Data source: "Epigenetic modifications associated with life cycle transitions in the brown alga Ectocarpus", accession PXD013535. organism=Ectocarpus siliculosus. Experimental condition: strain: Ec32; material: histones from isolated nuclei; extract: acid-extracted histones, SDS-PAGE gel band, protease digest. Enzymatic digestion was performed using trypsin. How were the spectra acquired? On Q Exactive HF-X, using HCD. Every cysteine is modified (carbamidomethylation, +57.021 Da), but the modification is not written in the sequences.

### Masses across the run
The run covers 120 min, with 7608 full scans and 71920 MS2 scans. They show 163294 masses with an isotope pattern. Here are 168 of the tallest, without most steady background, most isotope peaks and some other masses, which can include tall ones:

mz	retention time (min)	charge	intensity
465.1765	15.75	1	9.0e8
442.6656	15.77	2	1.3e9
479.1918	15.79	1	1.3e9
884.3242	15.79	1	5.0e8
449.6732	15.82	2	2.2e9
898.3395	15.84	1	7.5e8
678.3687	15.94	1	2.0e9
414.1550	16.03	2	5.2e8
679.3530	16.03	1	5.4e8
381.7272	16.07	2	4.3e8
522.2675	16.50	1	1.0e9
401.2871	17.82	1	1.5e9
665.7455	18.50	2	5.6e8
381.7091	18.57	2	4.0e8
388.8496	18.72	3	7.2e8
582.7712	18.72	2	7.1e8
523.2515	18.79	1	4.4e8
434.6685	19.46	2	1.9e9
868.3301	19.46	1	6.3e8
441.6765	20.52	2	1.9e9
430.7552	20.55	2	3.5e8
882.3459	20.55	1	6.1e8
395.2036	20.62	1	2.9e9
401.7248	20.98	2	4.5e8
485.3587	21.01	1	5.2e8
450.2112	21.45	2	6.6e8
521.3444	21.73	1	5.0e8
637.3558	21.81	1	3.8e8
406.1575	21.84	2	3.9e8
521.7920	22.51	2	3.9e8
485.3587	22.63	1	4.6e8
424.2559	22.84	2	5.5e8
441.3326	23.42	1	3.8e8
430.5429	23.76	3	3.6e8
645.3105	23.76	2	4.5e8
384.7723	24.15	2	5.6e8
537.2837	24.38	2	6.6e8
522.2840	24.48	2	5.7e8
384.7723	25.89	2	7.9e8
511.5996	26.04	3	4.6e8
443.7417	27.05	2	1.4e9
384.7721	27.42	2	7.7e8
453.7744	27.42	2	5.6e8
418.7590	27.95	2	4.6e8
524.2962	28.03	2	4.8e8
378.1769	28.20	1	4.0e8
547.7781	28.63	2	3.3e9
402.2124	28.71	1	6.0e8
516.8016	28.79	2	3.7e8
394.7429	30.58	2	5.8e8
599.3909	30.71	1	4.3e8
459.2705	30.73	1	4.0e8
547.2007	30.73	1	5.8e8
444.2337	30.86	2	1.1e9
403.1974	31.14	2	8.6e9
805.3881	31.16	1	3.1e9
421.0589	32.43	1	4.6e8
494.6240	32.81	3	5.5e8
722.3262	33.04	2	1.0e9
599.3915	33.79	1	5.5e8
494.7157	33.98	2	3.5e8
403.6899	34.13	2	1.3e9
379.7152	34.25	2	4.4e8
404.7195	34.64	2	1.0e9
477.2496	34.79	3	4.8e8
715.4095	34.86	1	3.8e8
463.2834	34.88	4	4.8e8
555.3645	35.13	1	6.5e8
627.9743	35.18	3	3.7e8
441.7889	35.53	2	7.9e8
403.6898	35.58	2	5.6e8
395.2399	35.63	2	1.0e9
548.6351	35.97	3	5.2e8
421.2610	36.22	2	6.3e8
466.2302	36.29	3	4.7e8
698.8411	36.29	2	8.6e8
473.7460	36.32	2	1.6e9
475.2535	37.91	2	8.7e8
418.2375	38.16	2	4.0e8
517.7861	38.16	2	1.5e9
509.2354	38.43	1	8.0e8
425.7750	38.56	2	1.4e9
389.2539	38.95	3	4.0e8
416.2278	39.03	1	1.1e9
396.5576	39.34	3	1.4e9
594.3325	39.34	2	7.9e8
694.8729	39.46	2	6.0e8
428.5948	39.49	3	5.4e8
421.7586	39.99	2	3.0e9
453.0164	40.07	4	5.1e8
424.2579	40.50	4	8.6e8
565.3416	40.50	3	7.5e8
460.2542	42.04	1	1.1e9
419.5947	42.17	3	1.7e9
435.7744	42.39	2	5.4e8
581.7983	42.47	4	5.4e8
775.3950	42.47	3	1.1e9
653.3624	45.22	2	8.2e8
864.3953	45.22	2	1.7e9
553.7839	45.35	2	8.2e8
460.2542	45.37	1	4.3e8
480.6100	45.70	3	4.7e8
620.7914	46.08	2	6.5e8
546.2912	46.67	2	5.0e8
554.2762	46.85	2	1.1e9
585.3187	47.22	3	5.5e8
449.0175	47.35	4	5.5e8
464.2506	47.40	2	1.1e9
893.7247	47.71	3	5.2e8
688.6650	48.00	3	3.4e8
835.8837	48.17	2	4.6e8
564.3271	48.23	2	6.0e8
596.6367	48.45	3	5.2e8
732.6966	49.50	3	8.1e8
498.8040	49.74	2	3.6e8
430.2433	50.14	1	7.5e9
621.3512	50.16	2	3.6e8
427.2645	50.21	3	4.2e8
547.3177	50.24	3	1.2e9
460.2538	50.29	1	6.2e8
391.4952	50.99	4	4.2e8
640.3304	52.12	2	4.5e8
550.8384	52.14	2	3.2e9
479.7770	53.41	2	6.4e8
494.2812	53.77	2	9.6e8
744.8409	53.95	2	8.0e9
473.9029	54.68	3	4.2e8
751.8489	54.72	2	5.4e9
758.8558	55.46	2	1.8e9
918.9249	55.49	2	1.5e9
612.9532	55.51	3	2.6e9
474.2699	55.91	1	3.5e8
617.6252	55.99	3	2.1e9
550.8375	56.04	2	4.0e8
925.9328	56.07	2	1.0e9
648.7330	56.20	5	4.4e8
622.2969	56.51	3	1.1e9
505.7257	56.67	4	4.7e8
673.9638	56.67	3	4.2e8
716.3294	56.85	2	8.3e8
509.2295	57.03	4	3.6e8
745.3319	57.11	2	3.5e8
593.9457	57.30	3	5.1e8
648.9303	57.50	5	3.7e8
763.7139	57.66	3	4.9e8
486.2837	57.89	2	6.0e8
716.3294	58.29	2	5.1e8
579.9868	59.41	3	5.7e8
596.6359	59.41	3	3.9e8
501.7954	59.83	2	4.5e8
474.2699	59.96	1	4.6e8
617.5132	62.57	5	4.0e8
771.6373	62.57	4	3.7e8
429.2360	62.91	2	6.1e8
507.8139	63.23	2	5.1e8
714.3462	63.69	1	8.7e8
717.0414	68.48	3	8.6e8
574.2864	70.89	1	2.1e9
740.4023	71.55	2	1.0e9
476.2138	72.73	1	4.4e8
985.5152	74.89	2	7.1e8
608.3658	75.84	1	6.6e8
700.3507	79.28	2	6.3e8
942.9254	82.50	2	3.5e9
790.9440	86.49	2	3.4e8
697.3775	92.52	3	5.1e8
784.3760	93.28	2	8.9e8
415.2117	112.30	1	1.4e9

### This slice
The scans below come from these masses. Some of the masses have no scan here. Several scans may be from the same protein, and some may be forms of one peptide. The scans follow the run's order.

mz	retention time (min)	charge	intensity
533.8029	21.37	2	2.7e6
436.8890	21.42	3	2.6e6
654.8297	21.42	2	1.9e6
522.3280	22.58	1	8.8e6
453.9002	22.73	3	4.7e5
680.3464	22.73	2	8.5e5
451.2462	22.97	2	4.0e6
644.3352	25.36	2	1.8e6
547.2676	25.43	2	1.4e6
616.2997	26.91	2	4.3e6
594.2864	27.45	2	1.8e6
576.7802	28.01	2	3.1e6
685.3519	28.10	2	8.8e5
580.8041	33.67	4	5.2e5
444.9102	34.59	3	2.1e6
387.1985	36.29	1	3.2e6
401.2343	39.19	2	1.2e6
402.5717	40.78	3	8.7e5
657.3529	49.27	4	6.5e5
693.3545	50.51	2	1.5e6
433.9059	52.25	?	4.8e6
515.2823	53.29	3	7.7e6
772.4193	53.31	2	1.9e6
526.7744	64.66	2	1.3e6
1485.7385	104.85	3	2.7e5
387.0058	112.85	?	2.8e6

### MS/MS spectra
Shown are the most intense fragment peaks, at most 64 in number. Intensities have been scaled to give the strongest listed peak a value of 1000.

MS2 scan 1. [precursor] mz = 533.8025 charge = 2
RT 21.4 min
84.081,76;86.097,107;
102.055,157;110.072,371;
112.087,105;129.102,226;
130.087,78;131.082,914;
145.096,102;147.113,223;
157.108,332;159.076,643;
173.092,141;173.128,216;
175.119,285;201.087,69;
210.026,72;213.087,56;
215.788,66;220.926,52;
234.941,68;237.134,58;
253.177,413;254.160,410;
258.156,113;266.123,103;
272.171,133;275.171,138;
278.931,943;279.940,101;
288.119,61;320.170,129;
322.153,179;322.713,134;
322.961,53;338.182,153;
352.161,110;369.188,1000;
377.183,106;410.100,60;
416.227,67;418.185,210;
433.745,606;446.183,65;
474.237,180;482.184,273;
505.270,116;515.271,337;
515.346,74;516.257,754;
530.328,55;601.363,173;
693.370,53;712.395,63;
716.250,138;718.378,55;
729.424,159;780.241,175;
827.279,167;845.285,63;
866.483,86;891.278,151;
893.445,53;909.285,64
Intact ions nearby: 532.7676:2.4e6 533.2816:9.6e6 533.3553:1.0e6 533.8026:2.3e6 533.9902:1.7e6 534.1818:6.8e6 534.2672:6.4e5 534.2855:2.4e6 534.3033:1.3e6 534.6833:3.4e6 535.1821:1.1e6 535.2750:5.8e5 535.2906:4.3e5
Ions assigned: y1 at 147.113, y3 at 275.171, y6 at 530.328, y7 at 601.363, y8 at 729.424, y9 at 866.483, y9(2+) at 433.745, b3 at 338.182, b7 at 693.370, y1-H2O at 129.102, y1-NH3 at 130.087, y8-NH3 at 712.395, b3-H2O at 320.170, b9-H2O(2+) at 416.227, a2 at 173.128, immonium K-NH3 at 84.081, immonium L/I at 86.097, immonium H at 110.072
Interpretation: SIHQAGVVGAK, confident
From: Soluble NSF Attachment Protein (SNAP) Receptor (SNARE) (SNR14, D8LE18)

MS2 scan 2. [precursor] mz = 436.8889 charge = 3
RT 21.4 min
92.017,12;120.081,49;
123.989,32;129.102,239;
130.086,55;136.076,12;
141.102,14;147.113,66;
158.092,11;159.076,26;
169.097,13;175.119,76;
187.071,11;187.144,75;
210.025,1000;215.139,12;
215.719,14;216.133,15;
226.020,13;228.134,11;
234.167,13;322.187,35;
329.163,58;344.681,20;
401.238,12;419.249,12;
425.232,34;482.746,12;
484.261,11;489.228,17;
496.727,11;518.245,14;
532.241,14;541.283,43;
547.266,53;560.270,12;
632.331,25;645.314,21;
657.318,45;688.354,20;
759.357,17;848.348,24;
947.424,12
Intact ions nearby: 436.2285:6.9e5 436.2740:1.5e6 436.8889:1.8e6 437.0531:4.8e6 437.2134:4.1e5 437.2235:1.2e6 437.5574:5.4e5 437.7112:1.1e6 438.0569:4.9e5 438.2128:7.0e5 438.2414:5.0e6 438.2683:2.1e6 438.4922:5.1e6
Ions assigned: y1 at 147.113, y7(2+) at 425.232, y8(2+) at 482.746, y9(2+) at 547.266, b2 at 216.133, b8(2+) at 496.727, b9(2+) at 532.241, y1-H2O at 129.102, y1-NH3 at 130.086, immonium F at 120.081
Interpretation: SKEDDRFNAVK, fairly confident
From: Soluble NSF Attachment Protein (SNAP) Receptor (SNARE) (SNR14, D8LE18)

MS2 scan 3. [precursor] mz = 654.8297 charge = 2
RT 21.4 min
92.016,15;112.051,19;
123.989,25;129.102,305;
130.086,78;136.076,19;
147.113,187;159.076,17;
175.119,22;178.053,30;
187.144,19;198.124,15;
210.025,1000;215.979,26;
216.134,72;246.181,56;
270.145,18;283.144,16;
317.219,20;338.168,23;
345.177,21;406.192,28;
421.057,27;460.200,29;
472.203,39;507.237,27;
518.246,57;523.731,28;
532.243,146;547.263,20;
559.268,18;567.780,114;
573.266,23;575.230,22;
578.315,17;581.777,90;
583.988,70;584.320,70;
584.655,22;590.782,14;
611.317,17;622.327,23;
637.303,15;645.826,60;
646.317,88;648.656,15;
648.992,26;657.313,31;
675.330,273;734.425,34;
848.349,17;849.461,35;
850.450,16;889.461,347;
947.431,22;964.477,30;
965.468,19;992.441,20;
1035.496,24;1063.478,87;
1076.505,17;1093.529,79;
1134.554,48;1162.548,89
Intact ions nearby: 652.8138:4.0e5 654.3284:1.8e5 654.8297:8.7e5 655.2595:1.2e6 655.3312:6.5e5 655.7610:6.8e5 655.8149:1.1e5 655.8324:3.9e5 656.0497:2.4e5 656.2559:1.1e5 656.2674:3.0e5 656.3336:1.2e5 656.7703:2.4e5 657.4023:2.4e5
Same neutral mass as scan 2, at another charge and at about the same time. Recurring here: that scan's b2, b9(2+), y1 and y9(2+).
Ions assigned: y1 at 147.113, y2 at 246.181, y3 at 317.219, y6 at 734.425, y7 at 849.461, y8 at 964.477, y9 at 1093.529, y9(2+) at 547.263, y10(2+) at 611.317, b2 at 216.134, b3 at 345.177, b4 at 460.200, b5 at 575.230, b8 at 992.441, b9 at 1063.478, b9(2+) at 532.243, b10 at 1162.548, b10(2+) at 581.777, y1-H2O at 129.102, y1-NH3 at 130.086, y9-NH3 at 1076.505, b2-H2O at 198.124, b9-NH3(2+) at 523.731, b10-NH3(2+) at 573.266, a10 at 1134.554, precursor-H2O(2+) at 645.826, precursor-NH3(2+) at 646.317
Interpretation: SKEDDRFNAVK, confident
From: Soluble NSF Attachment Protein (SNAP) Receptor (SNARE) (SNR14, D8LE18)

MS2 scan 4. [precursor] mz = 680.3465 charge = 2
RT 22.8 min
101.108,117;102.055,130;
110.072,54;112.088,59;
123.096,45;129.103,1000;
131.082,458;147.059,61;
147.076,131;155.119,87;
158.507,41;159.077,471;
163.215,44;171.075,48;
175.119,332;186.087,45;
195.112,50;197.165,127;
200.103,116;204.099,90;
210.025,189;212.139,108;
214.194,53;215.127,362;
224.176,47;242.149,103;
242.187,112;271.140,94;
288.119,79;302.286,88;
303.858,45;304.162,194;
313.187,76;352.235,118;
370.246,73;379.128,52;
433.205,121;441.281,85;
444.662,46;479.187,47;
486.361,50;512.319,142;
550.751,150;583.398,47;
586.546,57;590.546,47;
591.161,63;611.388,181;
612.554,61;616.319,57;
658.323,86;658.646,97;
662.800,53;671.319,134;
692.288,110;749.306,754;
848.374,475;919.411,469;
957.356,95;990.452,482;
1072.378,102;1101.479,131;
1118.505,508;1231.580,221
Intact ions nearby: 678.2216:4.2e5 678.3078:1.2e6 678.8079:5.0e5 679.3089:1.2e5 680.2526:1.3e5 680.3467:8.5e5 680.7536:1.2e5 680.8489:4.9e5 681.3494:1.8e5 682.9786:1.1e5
Ions assigned: y1 at 175.119, y2 at 304.162, y3 at 433.205, y6 at 692.288, y7 at 749.306, y8 at 848.374, y9 at 919.411, y10 at 990.452, y11 at 1118.505, y12 at 1231.580, b2 at 242.187, b3 at 370.246, b4 at 441.281, b5 at 512.319, b6 at 611.388, y11-NH3 at 1101.479, y11-H2O(2+) at 550.751, b2-H2O at 224.176, b3-H2O at 352.235, a1 at 101.108, a2 at 214.194, internal QA at 200.103, internal IQ at 242.149, internal QAA at 271.140, internal IQA at 313.187, immonium E at 102.055, immonium R-NH3 at 112.088
Interpretation: KIQAAVGGSDEER, confident
From: Soluble NSF Attachment Protein (SNAP) Receptor (SNARE) (SNR14, D8LE18)

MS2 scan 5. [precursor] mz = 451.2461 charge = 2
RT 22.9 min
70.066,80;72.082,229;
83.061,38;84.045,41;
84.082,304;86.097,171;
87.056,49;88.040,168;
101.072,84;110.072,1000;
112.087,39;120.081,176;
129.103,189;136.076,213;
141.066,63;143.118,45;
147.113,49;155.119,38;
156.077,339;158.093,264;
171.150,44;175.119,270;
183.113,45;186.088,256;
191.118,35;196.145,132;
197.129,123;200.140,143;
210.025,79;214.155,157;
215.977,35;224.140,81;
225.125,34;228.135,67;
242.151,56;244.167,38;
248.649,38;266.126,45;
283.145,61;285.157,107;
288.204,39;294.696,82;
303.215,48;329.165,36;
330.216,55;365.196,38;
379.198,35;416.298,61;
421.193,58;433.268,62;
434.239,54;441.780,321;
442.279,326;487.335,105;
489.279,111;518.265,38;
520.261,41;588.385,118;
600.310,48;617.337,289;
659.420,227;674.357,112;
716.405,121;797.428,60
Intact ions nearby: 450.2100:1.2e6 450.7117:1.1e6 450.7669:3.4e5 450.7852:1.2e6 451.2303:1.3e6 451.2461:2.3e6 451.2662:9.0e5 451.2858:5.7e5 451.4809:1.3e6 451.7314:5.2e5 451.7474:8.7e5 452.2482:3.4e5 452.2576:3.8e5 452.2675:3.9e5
Ions assigned: y1 at 175.119, y2 at 288.204, y4 at 489.279, y5 at 617.337, y6 at 716.405, b2 at 186.088, b3 at 285.157, y5-NH3 at 600.310, a1 at 87.056, a2 at 158.093, immonium V at 72.082, immonium Q-NH3 at 84.045, immonium L/I at 86.097, immonium Q at 101.072, immonium R-NH3 at 112.087
Interpretation: NAVQSNLR, fairly confident
From: Soluble NSF Attachment Protein (SNAP) Receptor (SNARE) (SNR14, D8LE18)

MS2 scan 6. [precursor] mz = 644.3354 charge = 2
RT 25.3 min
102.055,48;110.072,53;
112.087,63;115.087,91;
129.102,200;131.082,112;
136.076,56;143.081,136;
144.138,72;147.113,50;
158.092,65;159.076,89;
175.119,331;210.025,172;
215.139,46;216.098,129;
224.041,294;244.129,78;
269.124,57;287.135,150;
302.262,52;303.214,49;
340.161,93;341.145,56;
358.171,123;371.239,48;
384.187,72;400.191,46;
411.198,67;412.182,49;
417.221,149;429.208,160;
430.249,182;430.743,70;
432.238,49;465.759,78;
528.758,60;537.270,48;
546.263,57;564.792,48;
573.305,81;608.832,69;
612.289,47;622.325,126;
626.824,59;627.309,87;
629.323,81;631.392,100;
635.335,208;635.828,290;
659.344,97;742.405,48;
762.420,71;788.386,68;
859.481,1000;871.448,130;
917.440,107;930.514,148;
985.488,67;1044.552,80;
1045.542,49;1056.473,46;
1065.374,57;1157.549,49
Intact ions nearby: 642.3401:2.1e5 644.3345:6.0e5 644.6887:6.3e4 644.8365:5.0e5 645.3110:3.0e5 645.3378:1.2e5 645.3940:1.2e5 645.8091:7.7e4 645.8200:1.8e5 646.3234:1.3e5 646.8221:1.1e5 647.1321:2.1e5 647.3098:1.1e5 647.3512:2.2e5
Ions assigned: y1 at 175.119, y3 at 417.221, y4 at 546.263, y5 at 659.344, y6 at 788.386, y7 at 917.440, y8(2+) at 537.270, b2 at 215.139, b3 at 371.239, b5 at 629.323, b6 at 742.405, b7 at 871.448, b8 at 985.488, y1-NH3 at 158.092, y3-NH3 at 400.191, y8-NH3(2+) at 528.758, y9-NH3 at 1157.549, b5-NH3 at 612.289, precursor-H2O(2+) at 635.335, precursor-NH3(2+) at 635.828, immonium E at 102.055, immonium R-NH3 at 112.087
Interpretation: ITREELENQR, confident
From: Soluble NSF Attachment Protein (SNAP) Receptor (SNARE) (SNR14, D8LE18)

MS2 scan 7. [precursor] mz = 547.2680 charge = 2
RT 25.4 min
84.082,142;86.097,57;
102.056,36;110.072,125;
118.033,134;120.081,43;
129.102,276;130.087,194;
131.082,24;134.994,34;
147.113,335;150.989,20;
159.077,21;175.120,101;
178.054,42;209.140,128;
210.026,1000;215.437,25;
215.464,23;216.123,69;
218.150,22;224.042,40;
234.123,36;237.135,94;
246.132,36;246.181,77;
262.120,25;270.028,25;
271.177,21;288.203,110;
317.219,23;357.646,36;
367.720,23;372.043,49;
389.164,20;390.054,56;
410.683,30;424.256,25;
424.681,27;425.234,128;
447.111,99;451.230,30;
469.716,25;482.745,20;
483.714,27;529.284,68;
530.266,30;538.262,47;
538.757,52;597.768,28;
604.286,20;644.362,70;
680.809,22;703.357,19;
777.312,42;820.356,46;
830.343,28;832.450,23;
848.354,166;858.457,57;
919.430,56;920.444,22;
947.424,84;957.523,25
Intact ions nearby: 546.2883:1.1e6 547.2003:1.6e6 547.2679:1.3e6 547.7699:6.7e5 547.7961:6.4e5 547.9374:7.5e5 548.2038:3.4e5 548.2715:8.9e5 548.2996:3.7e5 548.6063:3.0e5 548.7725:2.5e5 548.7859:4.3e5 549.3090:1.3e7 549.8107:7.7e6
Compared with scan 3, the neutral mass is about 215.12 Da lighter. Shared peaks include that scan's y1, y2 and y3. Shifted by that mass, divided by the ion's charge: that scan's b8 to 777.312 (b6 here), b9 to 848.354 (b7 here), b9(2+) to 424.681 (b7(2+) here), b10 to 947.424 (b8 here).
Ions assigned: y1 at 147.113, y2 at 246.181, y3 at 317.219, y6(2+) at 367.720, y7(2+) at 425.234, y8(2+) at 482.745, b6 at 777.312, b6(2+) at 389.164, b7 at 848.354, b7(2+) at 424.681, b8 at 947.424, y1-H2O at 129.102, y1-NH3 at 130.087, b7-H2O at 830.343, a1 at 102.056, a7 at 820.356, a8 at 919.430, precursor-H2O(2+) at 538.262, precursor-NH3(2+) at 538.757, immonium K-NH3 at 84.082, immonium F at 120.081
Interpretation: EDDRFNAVK, fairly confident
From: Soluble NSF Attachment Protein (SNAP) Receptor (SNARE) (SNR14, D8LE18)

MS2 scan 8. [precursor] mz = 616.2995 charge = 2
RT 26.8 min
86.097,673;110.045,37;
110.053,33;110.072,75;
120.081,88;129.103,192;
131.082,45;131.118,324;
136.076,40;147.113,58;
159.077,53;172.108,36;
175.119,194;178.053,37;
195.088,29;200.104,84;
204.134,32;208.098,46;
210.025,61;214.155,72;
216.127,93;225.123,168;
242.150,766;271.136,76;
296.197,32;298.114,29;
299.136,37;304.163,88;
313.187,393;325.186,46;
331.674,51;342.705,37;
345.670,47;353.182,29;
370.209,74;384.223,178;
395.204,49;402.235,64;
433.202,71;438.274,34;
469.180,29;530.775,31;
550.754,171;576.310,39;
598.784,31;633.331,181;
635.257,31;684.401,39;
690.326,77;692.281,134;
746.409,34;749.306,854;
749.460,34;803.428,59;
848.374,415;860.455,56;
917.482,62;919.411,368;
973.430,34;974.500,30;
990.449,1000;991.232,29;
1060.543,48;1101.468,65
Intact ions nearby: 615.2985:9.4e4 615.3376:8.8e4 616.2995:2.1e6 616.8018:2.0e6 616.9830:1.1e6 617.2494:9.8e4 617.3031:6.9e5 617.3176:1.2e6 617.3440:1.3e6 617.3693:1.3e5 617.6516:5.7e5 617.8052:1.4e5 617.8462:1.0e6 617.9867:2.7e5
Compared with scan 4, the neutral mass is about 128.09 Da lighter. Shared peaks include that scan's y1, y2, y3, y6, y7, y8, y9 and y10. Moved by the same mass: that scan's b3 to 242.150 (b2 here), b4 to 313.187 (b3 here), b5 to 384.223 (b4 here).
Ions assigned: y1 at 175.119, y2 at 304.163, y3 at 433.202, y5 at 635.257, y6 at 692.281, y7 at 749.306, y8 at 848.374, y9 at 919.411, y10 at 990.449, b2 at 242.150, b3 at 313.187, b4 at 384.223, y10-NH3 at 973.430, y11-H2O(2+) at 550.754, b2-NH3 at 225.123, a2 at 214.155, internal QA-CO at 172.108, internal QA at 200.104, internal QAAV at 370.209, immonium L/I at 86.097
Interpretation: IQAAVGGSDEER, confident
From: Soluble NSF Attachment Protein (SNAP) Receptor (SNARE) (SNR14, D8LE18)

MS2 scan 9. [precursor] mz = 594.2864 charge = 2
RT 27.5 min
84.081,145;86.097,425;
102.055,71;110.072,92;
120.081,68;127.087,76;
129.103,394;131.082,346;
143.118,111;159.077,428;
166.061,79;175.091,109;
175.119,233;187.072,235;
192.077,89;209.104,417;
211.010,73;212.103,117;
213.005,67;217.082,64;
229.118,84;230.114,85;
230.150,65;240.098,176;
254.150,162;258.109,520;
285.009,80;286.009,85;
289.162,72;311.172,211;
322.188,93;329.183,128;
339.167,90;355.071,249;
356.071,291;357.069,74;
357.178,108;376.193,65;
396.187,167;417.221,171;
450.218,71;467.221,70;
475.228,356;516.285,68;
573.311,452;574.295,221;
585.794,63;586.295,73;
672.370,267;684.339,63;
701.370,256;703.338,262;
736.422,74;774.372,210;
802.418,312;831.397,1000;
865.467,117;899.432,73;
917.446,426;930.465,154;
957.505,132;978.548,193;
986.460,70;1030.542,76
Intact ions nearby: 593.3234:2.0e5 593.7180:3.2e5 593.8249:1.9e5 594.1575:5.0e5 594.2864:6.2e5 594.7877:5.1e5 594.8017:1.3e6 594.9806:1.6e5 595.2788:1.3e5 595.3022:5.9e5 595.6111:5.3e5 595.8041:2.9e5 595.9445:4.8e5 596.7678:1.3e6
Ions assigned: y1 at 175.119, y5 at 475.228, y6 at 574.295, y7 at 703.338, y8 at 774.372, y9 at 831.397, y10 at 930.465, b2 at 187.072, b3 at 258.109, b4 at 357.178, b3-H2O at 240.098, b4-H2O at 339.167, b5-H2O at 396.187, b6-H2O at 467.221, a1 at 102.055, a2 at 159.077, a3 at 230.114, a4 at 329.183
Interpretation: EGAVGAEVGGGER, confident
From: 1-deoxy-D-xylulose-5-phosphate synthase (DXS, D7G8U2)
Probably mixed in: GTLDTQGVQNR (2+), giving y2 at 289.162, y3 at 417.221, y5 at 573.311, y6 at 701.370, y7 at 802.418, y8 at 917.446

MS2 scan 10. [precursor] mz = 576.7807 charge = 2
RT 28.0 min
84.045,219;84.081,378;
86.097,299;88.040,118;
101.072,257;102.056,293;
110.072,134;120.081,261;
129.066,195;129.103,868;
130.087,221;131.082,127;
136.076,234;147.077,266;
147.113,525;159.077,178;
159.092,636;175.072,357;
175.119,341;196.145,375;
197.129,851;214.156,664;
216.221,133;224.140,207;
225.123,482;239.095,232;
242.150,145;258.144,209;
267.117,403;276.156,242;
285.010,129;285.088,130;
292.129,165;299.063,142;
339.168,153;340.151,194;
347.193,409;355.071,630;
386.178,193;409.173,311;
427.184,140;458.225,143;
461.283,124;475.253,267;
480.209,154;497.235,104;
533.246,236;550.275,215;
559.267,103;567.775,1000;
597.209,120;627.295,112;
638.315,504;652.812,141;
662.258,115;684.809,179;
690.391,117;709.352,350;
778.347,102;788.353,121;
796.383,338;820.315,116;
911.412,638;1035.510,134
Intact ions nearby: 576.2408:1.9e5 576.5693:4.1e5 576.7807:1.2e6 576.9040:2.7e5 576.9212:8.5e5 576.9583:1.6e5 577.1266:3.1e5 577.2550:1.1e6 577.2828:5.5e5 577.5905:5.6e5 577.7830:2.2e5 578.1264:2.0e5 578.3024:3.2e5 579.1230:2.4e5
Ions assigned: y1 at 147.113, y2 at 276.156, y3 at 347.193, y4 at 475.253, y5 at 638.315, y6 at 709.352, y7 at 796.383, y8 at 911.412, b2 at 242.150, y1-H2O at 129.103, y1-NH3 at 130.087, y2-H2O at 258.144, y4-NH3 at 458.225, b2-H2O at 224.140, b2-NH3 at 225.123, b3-H2O at 339.168, b3-NH3 at 340.151, b4-NH3 at 427.184, b5-H2O at 497.235, b7-H2O at 788.353, a1 at 101.072, a2 at 214.156, precursor-H2O(2+) at 567.775, internal SA-CO at 131.082, internal SA at 159.077, internal YQ at 292.129, immonium E-H2O at 84.045, immonium K-NH3 at 84.081, immonium L/I at 86.097, immonium D at 88.040, immonium E at 102.056, immonium Y at 136.076
Interpretation: QLDSAYQAEK, confident
From: Soluble NSF Attachment Protein (SNAP) Receptor (SNARE) (SNR14, D8LE18)

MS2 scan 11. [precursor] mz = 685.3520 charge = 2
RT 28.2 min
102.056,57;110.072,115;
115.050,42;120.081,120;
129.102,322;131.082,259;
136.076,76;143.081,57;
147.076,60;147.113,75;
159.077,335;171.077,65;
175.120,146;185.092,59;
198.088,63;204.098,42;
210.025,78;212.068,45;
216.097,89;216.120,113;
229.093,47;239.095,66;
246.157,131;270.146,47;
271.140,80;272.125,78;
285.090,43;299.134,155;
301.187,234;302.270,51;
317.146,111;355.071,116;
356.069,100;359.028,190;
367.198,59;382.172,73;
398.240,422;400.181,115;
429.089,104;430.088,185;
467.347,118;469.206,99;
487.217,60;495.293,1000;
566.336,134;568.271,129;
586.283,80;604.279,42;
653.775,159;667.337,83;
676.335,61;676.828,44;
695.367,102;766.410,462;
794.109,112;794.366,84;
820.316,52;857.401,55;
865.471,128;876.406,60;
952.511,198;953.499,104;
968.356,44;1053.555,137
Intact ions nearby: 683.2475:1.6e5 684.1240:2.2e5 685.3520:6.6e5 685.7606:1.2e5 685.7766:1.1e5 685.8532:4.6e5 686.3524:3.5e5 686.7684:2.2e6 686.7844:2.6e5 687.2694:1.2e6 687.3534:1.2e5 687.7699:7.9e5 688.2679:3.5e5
Ions assigned: y1 at 147.113, y3 at 301.187, y4 at 398.240, y5 at 495.293, y6 at 566.336, y7 at 695.367, y8 at 766.410, y9 at 865.471, y10 at 952.511, y11 at 1053.555, b2 at 159.077, b3 at 216.097, b4 at 317.146, y1-H2O at 129.102, b3-H2O at 198.088, b4-H2O at 299.134, b5-H2O at 400.181, b6-H2O at 487.217, b7-H2O at 586.283, b10-H2O at 857.401, a2 at 131.082, internal GG at 115.050, internal AEA at 272.125, immonium E at 102.056
Interpretation: TGGTTSVAEAPPPGK, confident
From: Soluble NSF Attachment Protein (SNAP) Receptor (SNARE) (SNR14, D8LE18)

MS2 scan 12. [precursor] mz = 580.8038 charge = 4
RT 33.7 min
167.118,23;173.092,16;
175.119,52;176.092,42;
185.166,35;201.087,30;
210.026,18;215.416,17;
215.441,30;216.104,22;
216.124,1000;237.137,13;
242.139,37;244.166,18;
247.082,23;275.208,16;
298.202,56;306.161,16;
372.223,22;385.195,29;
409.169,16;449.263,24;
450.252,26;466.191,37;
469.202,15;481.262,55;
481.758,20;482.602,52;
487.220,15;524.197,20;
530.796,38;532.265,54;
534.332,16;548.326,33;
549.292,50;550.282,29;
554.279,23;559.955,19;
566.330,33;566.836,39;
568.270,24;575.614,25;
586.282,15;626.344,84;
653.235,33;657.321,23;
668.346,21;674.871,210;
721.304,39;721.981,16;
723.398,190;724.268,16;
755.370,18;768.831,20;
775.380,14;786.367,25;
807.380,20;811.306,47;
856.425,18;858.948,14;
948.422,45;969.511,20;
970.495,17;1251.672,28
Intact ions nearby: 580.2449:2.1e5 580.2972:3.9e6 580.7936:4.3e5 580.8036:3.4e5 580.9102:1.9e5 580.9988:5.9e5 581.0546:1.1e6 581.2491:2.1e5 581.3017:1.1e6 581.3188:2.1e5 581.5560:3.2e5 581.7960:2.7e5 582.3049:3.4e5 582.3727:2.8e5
Ions assigned: y1 at 175.119, y5 at 668.346, y6 at 755.370, y7 at 856.425, y8 at 969.511, y11 at 1251.672, y11(2+) at 626.344, y12(2+) at 674.871, y12(3+) at 450.252, y13(2+) at 723.398, y13(3+) at 482.602, y15(3+) at 549.292, y16(2+) at 858.948, b6-H2O at 487.220, b7-H2O at 586.282, b8-H2O at 657.321, b9-H2O at 786.367
Interpretation: TGGTTSVAEAPPPGKLTSEQHVR, fairly confident
From: Soluble NSF Attachment Protein (SNAP) Receptor (SNARE) (SNR14, D8LE18)

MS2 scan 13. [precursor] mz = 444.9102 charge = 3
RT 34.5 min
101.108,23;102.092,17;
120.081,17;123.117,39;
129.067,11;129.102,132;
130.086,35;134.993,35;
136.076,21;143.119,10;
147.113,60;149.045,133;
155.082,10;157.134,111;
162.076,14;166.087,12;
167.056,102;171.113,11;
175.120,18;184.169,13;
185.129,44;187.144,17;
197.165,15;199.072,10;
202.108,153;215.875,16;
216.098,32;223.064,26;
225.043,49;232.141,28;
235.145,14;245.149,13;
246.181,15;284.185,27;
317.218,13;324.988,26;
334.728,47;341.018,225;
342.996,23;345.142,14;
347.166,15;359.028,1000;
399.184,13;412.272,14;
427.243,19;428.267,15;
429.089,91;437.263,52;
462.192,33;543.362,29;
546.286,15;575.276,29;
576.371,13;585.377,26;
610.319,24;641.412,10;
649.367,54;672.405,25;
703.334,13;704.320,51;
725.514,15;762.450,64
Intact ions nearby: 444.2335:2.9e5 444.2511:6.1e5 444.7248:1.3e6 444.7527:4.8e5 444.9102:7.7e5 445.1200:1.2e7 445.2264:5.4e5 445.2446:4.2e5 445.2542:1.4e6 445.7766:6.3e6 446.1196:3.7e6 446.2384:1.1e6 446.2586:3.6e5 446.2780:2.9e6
Ions assigned: y1 at 147.113, y2 at 246.181, y10(2+) at 546.286, y12(2+) at 610.319, b2 at 171.113, y1-H2O at 129.102, y1-NH3 at 130.086, a2 at 143.119, immonium K at 101.108, immonium Y at 136.076
Interpretation: IGAGPYDKDAVVK, leaning
From: Glutaredoxin (GRX, D8LHL7), if the peptide is right

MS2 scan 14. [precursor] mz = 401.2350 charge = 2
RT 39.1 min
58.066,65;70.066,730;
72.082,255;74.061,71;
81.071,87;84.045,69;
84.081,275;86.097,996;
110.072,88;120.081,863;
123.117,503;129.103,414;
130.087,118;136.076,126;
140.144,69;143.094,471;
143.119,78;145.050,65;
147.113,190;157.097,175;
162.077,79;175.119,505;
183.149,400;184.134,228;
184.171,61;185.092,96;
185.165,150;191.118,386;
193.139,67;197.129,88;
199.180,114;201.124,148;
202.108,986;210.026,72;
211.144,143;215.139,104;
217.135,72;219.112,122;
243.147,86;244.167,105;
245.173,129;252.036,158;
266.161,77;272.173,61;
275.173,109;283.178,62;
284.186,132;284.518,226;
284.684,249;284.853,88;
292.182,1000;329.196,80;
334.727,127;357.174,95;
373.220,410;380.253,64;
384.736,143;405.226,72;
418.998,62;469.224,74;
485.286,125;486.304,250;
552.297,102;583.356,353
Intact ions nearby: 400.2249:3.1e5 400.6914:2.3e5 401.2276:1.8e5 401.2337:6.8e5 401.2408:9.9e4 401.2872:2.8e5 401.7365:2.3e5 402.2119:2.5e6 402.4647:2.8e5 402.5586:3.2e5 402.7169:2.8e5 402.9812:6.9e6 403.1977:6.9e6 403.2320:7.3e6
Ions assigned: y1 at 175.119, y2 at 272.173, y3 at 373.220, y4 at 486.304, y5 at 583.356, y5(2+) at 292.182, b2 at 219.112, y5-H2O(2+) at 283.178, a2 at 191.118, internal PI-CO at 183.149, internal IT-H2O at 197.129, internal PI at 211.144, internal IT at 215.139, immonium P at 70.066, immonium T at 74.061, immonium L/I at 86.097, immonium F at 120.081
Interpretation: FAPITPR, leaning
From: Uncharacterized protein (Esi_0077_0023, D8LSV5), if the peptide is right

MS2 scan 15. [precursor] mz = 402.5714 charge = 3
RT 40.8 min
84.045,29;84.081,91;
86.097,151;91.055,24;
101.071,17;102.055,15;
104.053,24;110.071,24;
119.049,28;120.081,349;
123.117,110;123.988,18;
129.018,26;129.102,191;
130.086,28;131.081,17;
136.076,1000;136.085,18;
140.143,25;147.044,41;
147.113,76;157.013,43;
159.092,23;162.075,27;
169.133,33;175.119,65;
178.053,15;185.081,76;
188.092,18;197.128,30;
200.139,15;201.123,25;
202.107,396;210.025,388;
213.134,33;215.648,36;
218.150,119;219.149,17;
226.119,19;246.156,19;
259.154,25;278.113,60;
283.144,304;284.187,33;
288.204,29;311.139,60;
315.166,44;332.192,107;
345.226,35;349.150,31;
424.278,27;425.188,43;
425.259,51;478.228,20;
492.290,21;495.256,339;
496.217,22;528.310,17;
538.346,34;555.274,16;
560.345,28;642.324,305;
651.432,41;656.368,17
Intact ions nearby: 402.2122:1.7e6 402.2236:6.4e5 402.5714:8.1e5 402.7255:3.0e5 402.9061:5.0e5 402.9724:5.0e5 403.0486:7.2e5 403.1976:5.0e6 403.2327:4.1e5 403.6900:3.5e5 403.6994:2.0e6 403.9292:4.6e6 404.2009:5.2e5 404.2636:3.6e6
Ions assigned: y1 at 175.119, y2 at 288.204, y3 at 425.259, y3(2+) at 213.134, y4 at 538.346, y5 at 651.432, y7(2+) at 424.278, b5 at 555.274, immonium K-NH3 at 84.081, immonium L/I at 86.097, immonium H at 110.071
Interpretation: DDKPVLLHIR, fairly confident
From: 1-deoxy-D-xylulose-5-phosphate synthase (DXS, D7G8U2)

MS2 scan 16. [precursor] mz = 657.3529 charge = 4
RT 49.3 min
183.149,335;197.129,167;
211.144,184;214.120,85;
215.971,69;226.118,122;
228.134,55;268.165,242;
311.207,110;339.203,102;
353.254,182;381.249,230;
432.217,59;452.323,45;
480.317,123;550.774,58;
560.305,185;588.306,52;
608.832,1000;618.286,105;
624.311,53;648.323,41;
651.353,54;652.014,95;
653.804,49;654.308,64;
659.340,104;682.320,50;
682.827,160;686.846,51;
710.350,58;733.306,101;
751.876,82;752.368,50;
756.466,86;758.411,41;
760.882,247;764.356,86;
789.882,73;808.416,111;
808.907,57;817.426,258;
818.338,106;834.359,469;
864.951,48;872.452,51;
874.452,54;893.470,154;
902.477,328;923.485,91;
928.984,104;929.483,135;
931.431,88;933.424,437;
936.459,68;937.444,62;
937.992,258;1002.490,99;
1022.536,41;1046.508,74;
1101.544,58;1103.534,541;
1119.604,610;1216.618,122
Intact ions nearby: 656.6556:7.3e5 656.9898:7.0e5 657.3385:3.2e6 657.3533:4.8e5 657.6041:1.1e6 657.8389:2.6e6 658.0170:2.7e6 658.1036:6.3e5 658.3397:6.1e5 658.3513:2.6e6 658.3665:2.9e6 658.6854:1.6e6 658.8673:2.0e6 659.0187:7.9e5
Ions assigned: y7 at 756.466, b7 at 818.338, b8 at 931.431, b12(2+) at 686.846, b17(3+) at 624.311
Interpretation: RLGDTCDLLAKEPASKDPTAVIQK, tentative
From: Soluble NSF Attachment Protein (SNAP) Receptor (SNARE) (SNR14, D8LE18), if the peptide is right

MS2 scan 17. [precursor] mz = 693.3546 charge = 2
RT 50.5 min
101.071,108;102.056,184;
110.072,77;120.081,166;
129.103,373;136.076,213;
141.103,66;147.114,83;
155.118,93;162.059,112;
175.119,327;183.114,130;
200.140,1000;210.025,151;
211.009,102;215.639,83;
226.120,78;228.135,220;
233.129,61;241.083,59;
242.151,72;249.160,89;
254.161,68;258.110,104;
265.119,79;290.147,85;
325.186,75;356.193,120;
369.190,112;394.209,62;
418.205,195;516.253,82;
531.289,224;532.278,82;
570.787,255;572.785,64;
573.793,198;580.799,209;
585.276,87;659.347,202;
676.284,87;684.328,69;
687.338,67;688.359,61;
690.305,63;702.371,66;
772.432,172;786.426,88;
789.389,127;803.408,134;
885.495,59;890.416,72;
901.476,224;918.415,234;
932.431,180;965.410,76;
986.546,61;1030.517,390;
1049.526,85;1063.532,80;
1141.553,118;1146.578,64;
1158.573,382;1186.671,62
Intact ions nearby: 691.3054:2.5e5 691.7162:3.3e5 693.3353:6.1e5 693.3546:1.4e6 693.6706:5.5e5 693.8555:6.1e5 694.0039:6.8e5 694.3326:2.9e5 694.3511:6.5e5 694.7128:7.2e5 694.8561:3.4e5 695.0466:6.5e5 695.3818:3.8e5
Ions assigned: y1 at 175.119, y2 at 290.147, y3 at 418.205, y4 at 531.289, y5 at 659.347, y6 at 772.432, y7 at 901.476, y8 at 1030.517, y9 at 1158.573, b2 at 228.135, b3 at 356.193, y9-NH3 at 1141.553, y9-H2O(2+) at 570.787, a2 at 200.140, internal IQ at 242.151, internal QE at 258.110, immonium Q at 101.071, immonium E at 102.056
Interpretation: NIQEELQIQDR, confident
From: Soluble NSF Attachment Protein (SNAP) Receptor (SNARE) (SNR14, D8LE18)

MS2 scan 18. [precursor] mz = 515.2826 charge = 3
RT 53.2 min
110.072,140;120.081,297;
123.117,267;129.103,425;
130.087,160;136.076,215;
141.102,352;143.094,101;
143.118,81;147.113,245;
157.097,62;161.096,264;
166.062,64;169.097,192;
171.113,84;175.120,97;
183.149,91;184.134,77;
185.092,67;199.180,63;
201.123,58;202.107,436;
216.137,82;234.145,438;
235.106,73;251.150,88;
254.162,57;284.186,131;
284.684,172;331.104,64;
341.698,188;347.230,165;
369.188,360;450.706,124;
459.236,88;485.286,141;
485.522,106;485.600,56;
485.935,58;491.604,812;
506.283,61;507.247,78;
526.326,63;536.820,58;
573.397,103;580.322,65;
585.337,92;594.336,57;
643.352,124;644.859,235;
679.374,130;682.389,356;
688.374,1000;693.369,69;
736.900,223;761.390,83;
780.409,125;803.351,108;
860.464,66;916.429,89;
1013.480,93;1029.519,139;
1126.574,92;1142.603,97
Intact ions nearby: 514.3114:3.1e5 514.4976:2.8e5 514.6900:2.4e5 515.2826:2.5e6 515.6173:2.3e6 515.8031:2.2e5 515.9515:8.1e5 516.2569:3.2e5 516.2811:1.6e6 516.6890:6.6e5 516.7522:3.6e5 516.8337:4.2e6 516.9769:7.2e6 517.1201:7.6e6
Ions assigned: y1 at 147.113, y2 at 234.145, y3 at 347.230, y5 at 573.397, y9(2+) at 536.820, y10(2+) at 594.336, y11(2+) at 644.859, y12(2+) at 688.374, y13(2+) at 736.900, y13(3+) at 491.604, b2 at 169.097, y1-H2O at 129.103, y1-NH3 at 130.087, y2-H2O at 216.137, y10-H2O(2+) at 585.337, y12-H2O(2+) at 679.374, a2 at 141.102
Interpretation: APSTDREVDLLLSK, confident
From: Soluble NSF Attachment Protein (SNAP) Receptor (SNARE) (SNR14, D8LE18)

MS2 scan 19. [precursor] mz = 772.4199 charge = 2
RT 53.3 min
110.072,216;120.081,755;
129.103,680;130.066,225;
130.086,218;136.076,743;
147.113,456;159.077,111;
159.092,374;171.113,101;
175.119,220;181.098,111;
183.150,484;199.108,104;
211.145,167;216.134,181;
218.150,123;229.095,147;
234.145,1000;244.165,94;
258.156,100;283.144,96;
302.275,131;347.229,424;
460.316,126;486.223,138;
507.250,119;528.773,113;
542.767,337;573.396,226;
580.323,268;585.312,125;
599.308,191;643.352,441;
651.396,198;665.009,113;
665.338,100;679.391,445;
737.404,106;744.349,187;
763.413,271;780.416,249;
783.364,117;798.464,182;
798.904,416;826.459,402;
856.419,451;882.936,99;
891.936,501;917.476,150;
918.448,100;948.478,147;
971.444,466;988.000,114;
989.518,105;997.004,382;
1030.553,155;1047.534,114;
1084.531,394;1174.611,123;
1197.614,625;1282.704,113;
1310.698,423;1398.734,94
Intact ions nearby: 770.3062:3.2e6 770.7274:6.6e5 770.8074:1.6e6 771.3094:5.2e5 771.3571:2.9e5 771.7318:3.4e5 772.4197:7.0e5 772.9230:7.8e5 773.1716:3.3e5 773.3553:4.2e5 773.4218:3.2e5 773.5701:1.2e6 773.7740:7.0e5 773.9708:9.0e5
Same neutral mass as scan 18, at another charge and at about the same time. Shared peaks include that scan's y1, y2, y3 and y5.
Ions assigned: y1 at 147.113, y2 at 234.145, y3 at 347.229, y4 at 460.316, y5 at 573.396, b8 at 856.419, b9 at 971.444, b9(2+) at 486.223, b10 at 1084.531, b10(2+) at 542.767, b11 at 1197.614, b11(2+) at 599.308, b12 at 1310.698, y1-H2O at 129.103, y1-NH3 at 130.086, y2-H2O at 216.134, a12 at 1282.704, precursor-H2O(2+) at 763.413
Interpretation: APSTDREVDLLLSK, fairly confident
From: Soluble NSF Attachment Protein (SNAP) Receptor (SNARE) (SNR14, D8LE18)

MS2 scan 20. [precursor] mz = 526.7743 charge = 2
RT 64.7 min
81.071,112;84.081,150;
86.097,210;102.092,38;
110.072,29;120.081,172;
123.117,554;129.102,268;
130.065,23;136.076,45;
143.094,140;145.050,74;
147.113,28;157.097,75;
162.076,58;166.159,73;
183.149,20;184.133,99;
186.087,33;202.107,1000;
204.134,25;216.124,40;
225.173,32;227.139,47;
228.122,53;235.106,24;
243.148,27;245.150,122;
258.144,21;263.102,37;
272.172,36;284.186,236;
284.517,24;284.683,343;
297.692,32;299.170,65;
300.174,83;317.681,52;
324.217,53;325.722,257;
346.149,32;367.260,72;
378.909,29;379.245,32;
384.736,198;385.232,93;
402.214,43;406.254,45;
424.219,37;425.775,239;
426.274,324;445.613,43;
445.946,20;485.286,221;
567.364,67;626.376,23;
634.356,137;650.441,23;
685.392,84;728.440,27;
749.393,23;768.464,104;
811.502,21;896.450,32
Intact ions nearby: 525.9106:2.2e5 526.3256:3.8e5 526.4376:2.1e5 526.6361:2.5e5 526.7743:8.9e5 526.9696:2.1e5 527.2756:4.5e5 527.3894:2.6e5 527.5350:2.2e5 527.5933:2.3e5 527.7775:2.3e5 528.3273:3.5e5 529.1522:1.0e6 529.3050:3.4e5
Ions assigned: none made
Interpretation: not identified

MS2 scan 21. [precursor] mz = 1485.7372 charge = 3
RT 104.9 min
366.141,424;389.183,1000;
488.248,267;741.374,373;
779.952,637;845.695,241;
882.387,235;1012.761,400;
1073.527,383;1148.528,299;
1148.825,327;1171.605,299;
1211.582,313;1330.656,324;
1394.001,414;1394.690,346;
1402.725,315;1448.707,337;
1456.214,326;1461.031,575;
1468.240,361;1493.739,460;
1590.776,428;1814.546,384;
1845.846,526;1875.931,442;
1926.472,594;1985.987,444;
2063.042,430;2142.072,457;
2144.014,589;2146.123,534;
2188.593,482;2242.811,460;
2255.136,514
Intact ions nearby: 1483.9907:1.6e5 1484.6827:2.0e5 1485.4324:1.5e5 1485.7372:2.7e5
Ions assigned: none made
Interpretation: no reliable match

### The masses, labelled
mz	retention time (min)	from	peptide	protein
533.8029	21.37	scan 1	SIHQAGVVGAK	SNR14
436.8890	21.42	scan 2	SKEDDRFNAVK	SNR14
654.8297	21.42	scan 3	SKEDDRFNAVK	SNR14
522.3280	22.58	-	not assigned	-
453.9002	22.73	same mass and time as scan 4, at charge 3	KIQAAVGGSDEER	SNR14
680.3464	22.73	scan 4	KIQAAVGGSDEER	SNR14
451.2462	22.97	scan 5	NAVQSNLR	SNR14
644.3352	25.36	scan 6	ITREELENQR	SNR14
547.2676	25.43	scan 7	EDDRFNAVK	SNR14
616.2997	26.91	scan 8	IQAAVGGSDEER	SNR14
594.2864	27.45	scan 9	EGAVGAEVGGGER	DXS
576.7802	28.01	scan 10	QLDSAYQAEK	SNR14
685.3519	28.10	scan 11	TGGTTSVAEAPPPGK	SNR14
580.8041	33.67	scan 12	TGGTTSVAEAPPPGKLTSEQHVR	SNR14
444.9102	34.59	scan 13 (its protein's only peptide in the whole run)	IGAGPYDKDAVVK (uncertain)	GRX, if the peptide is right (rests on one peptide)
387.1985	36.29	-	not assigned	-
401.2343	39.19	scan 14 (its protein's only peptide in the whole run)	FAPITPR (uncertain)	Uncharacterized protein (D8LSV5), if the peptide is right (rests on one peptide)
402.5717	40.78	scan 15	DDKPVLLHIR	DXS
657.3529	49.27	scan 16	RLGDTCDLLAKEPASKDPTAVIQK (uncertain)	SNR14, if the peptide is right
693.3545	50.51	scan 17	NIQEELQIQDR	SNR14
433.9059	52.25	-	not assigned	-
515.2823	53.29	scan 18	APSTDREVDLLLSK	SNR14
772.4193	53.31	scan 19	APSTDREVDLLLSK	SNR14
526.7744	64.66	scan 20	not assigned	-
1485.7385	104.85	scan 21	not assigned	-
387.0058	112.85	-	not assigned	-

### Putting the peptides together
- Scans 1, 2, 3, 4, 5, 6, 7, 8, 10, 11, 12, 17, 18 and 19: 12 peptides of Soluble NSF Attachment Protein (SNAP) Receptor (SNARE) (SNR14, D8LE18). These scans cover residues 2-15, 18-30, 39-49, 80-87, 95-104, 111-120, 135-145, 169-191 and 223-233 of its 293 residues. Scan 16 may belong here too.
- Scans 9 and 15: 2 peptides of 1-deoxy-D-xylulose-5-phosphate synthase (DXS, D7G8U2). These scans cover residues 71-83 and 368-377 of its 795 residues.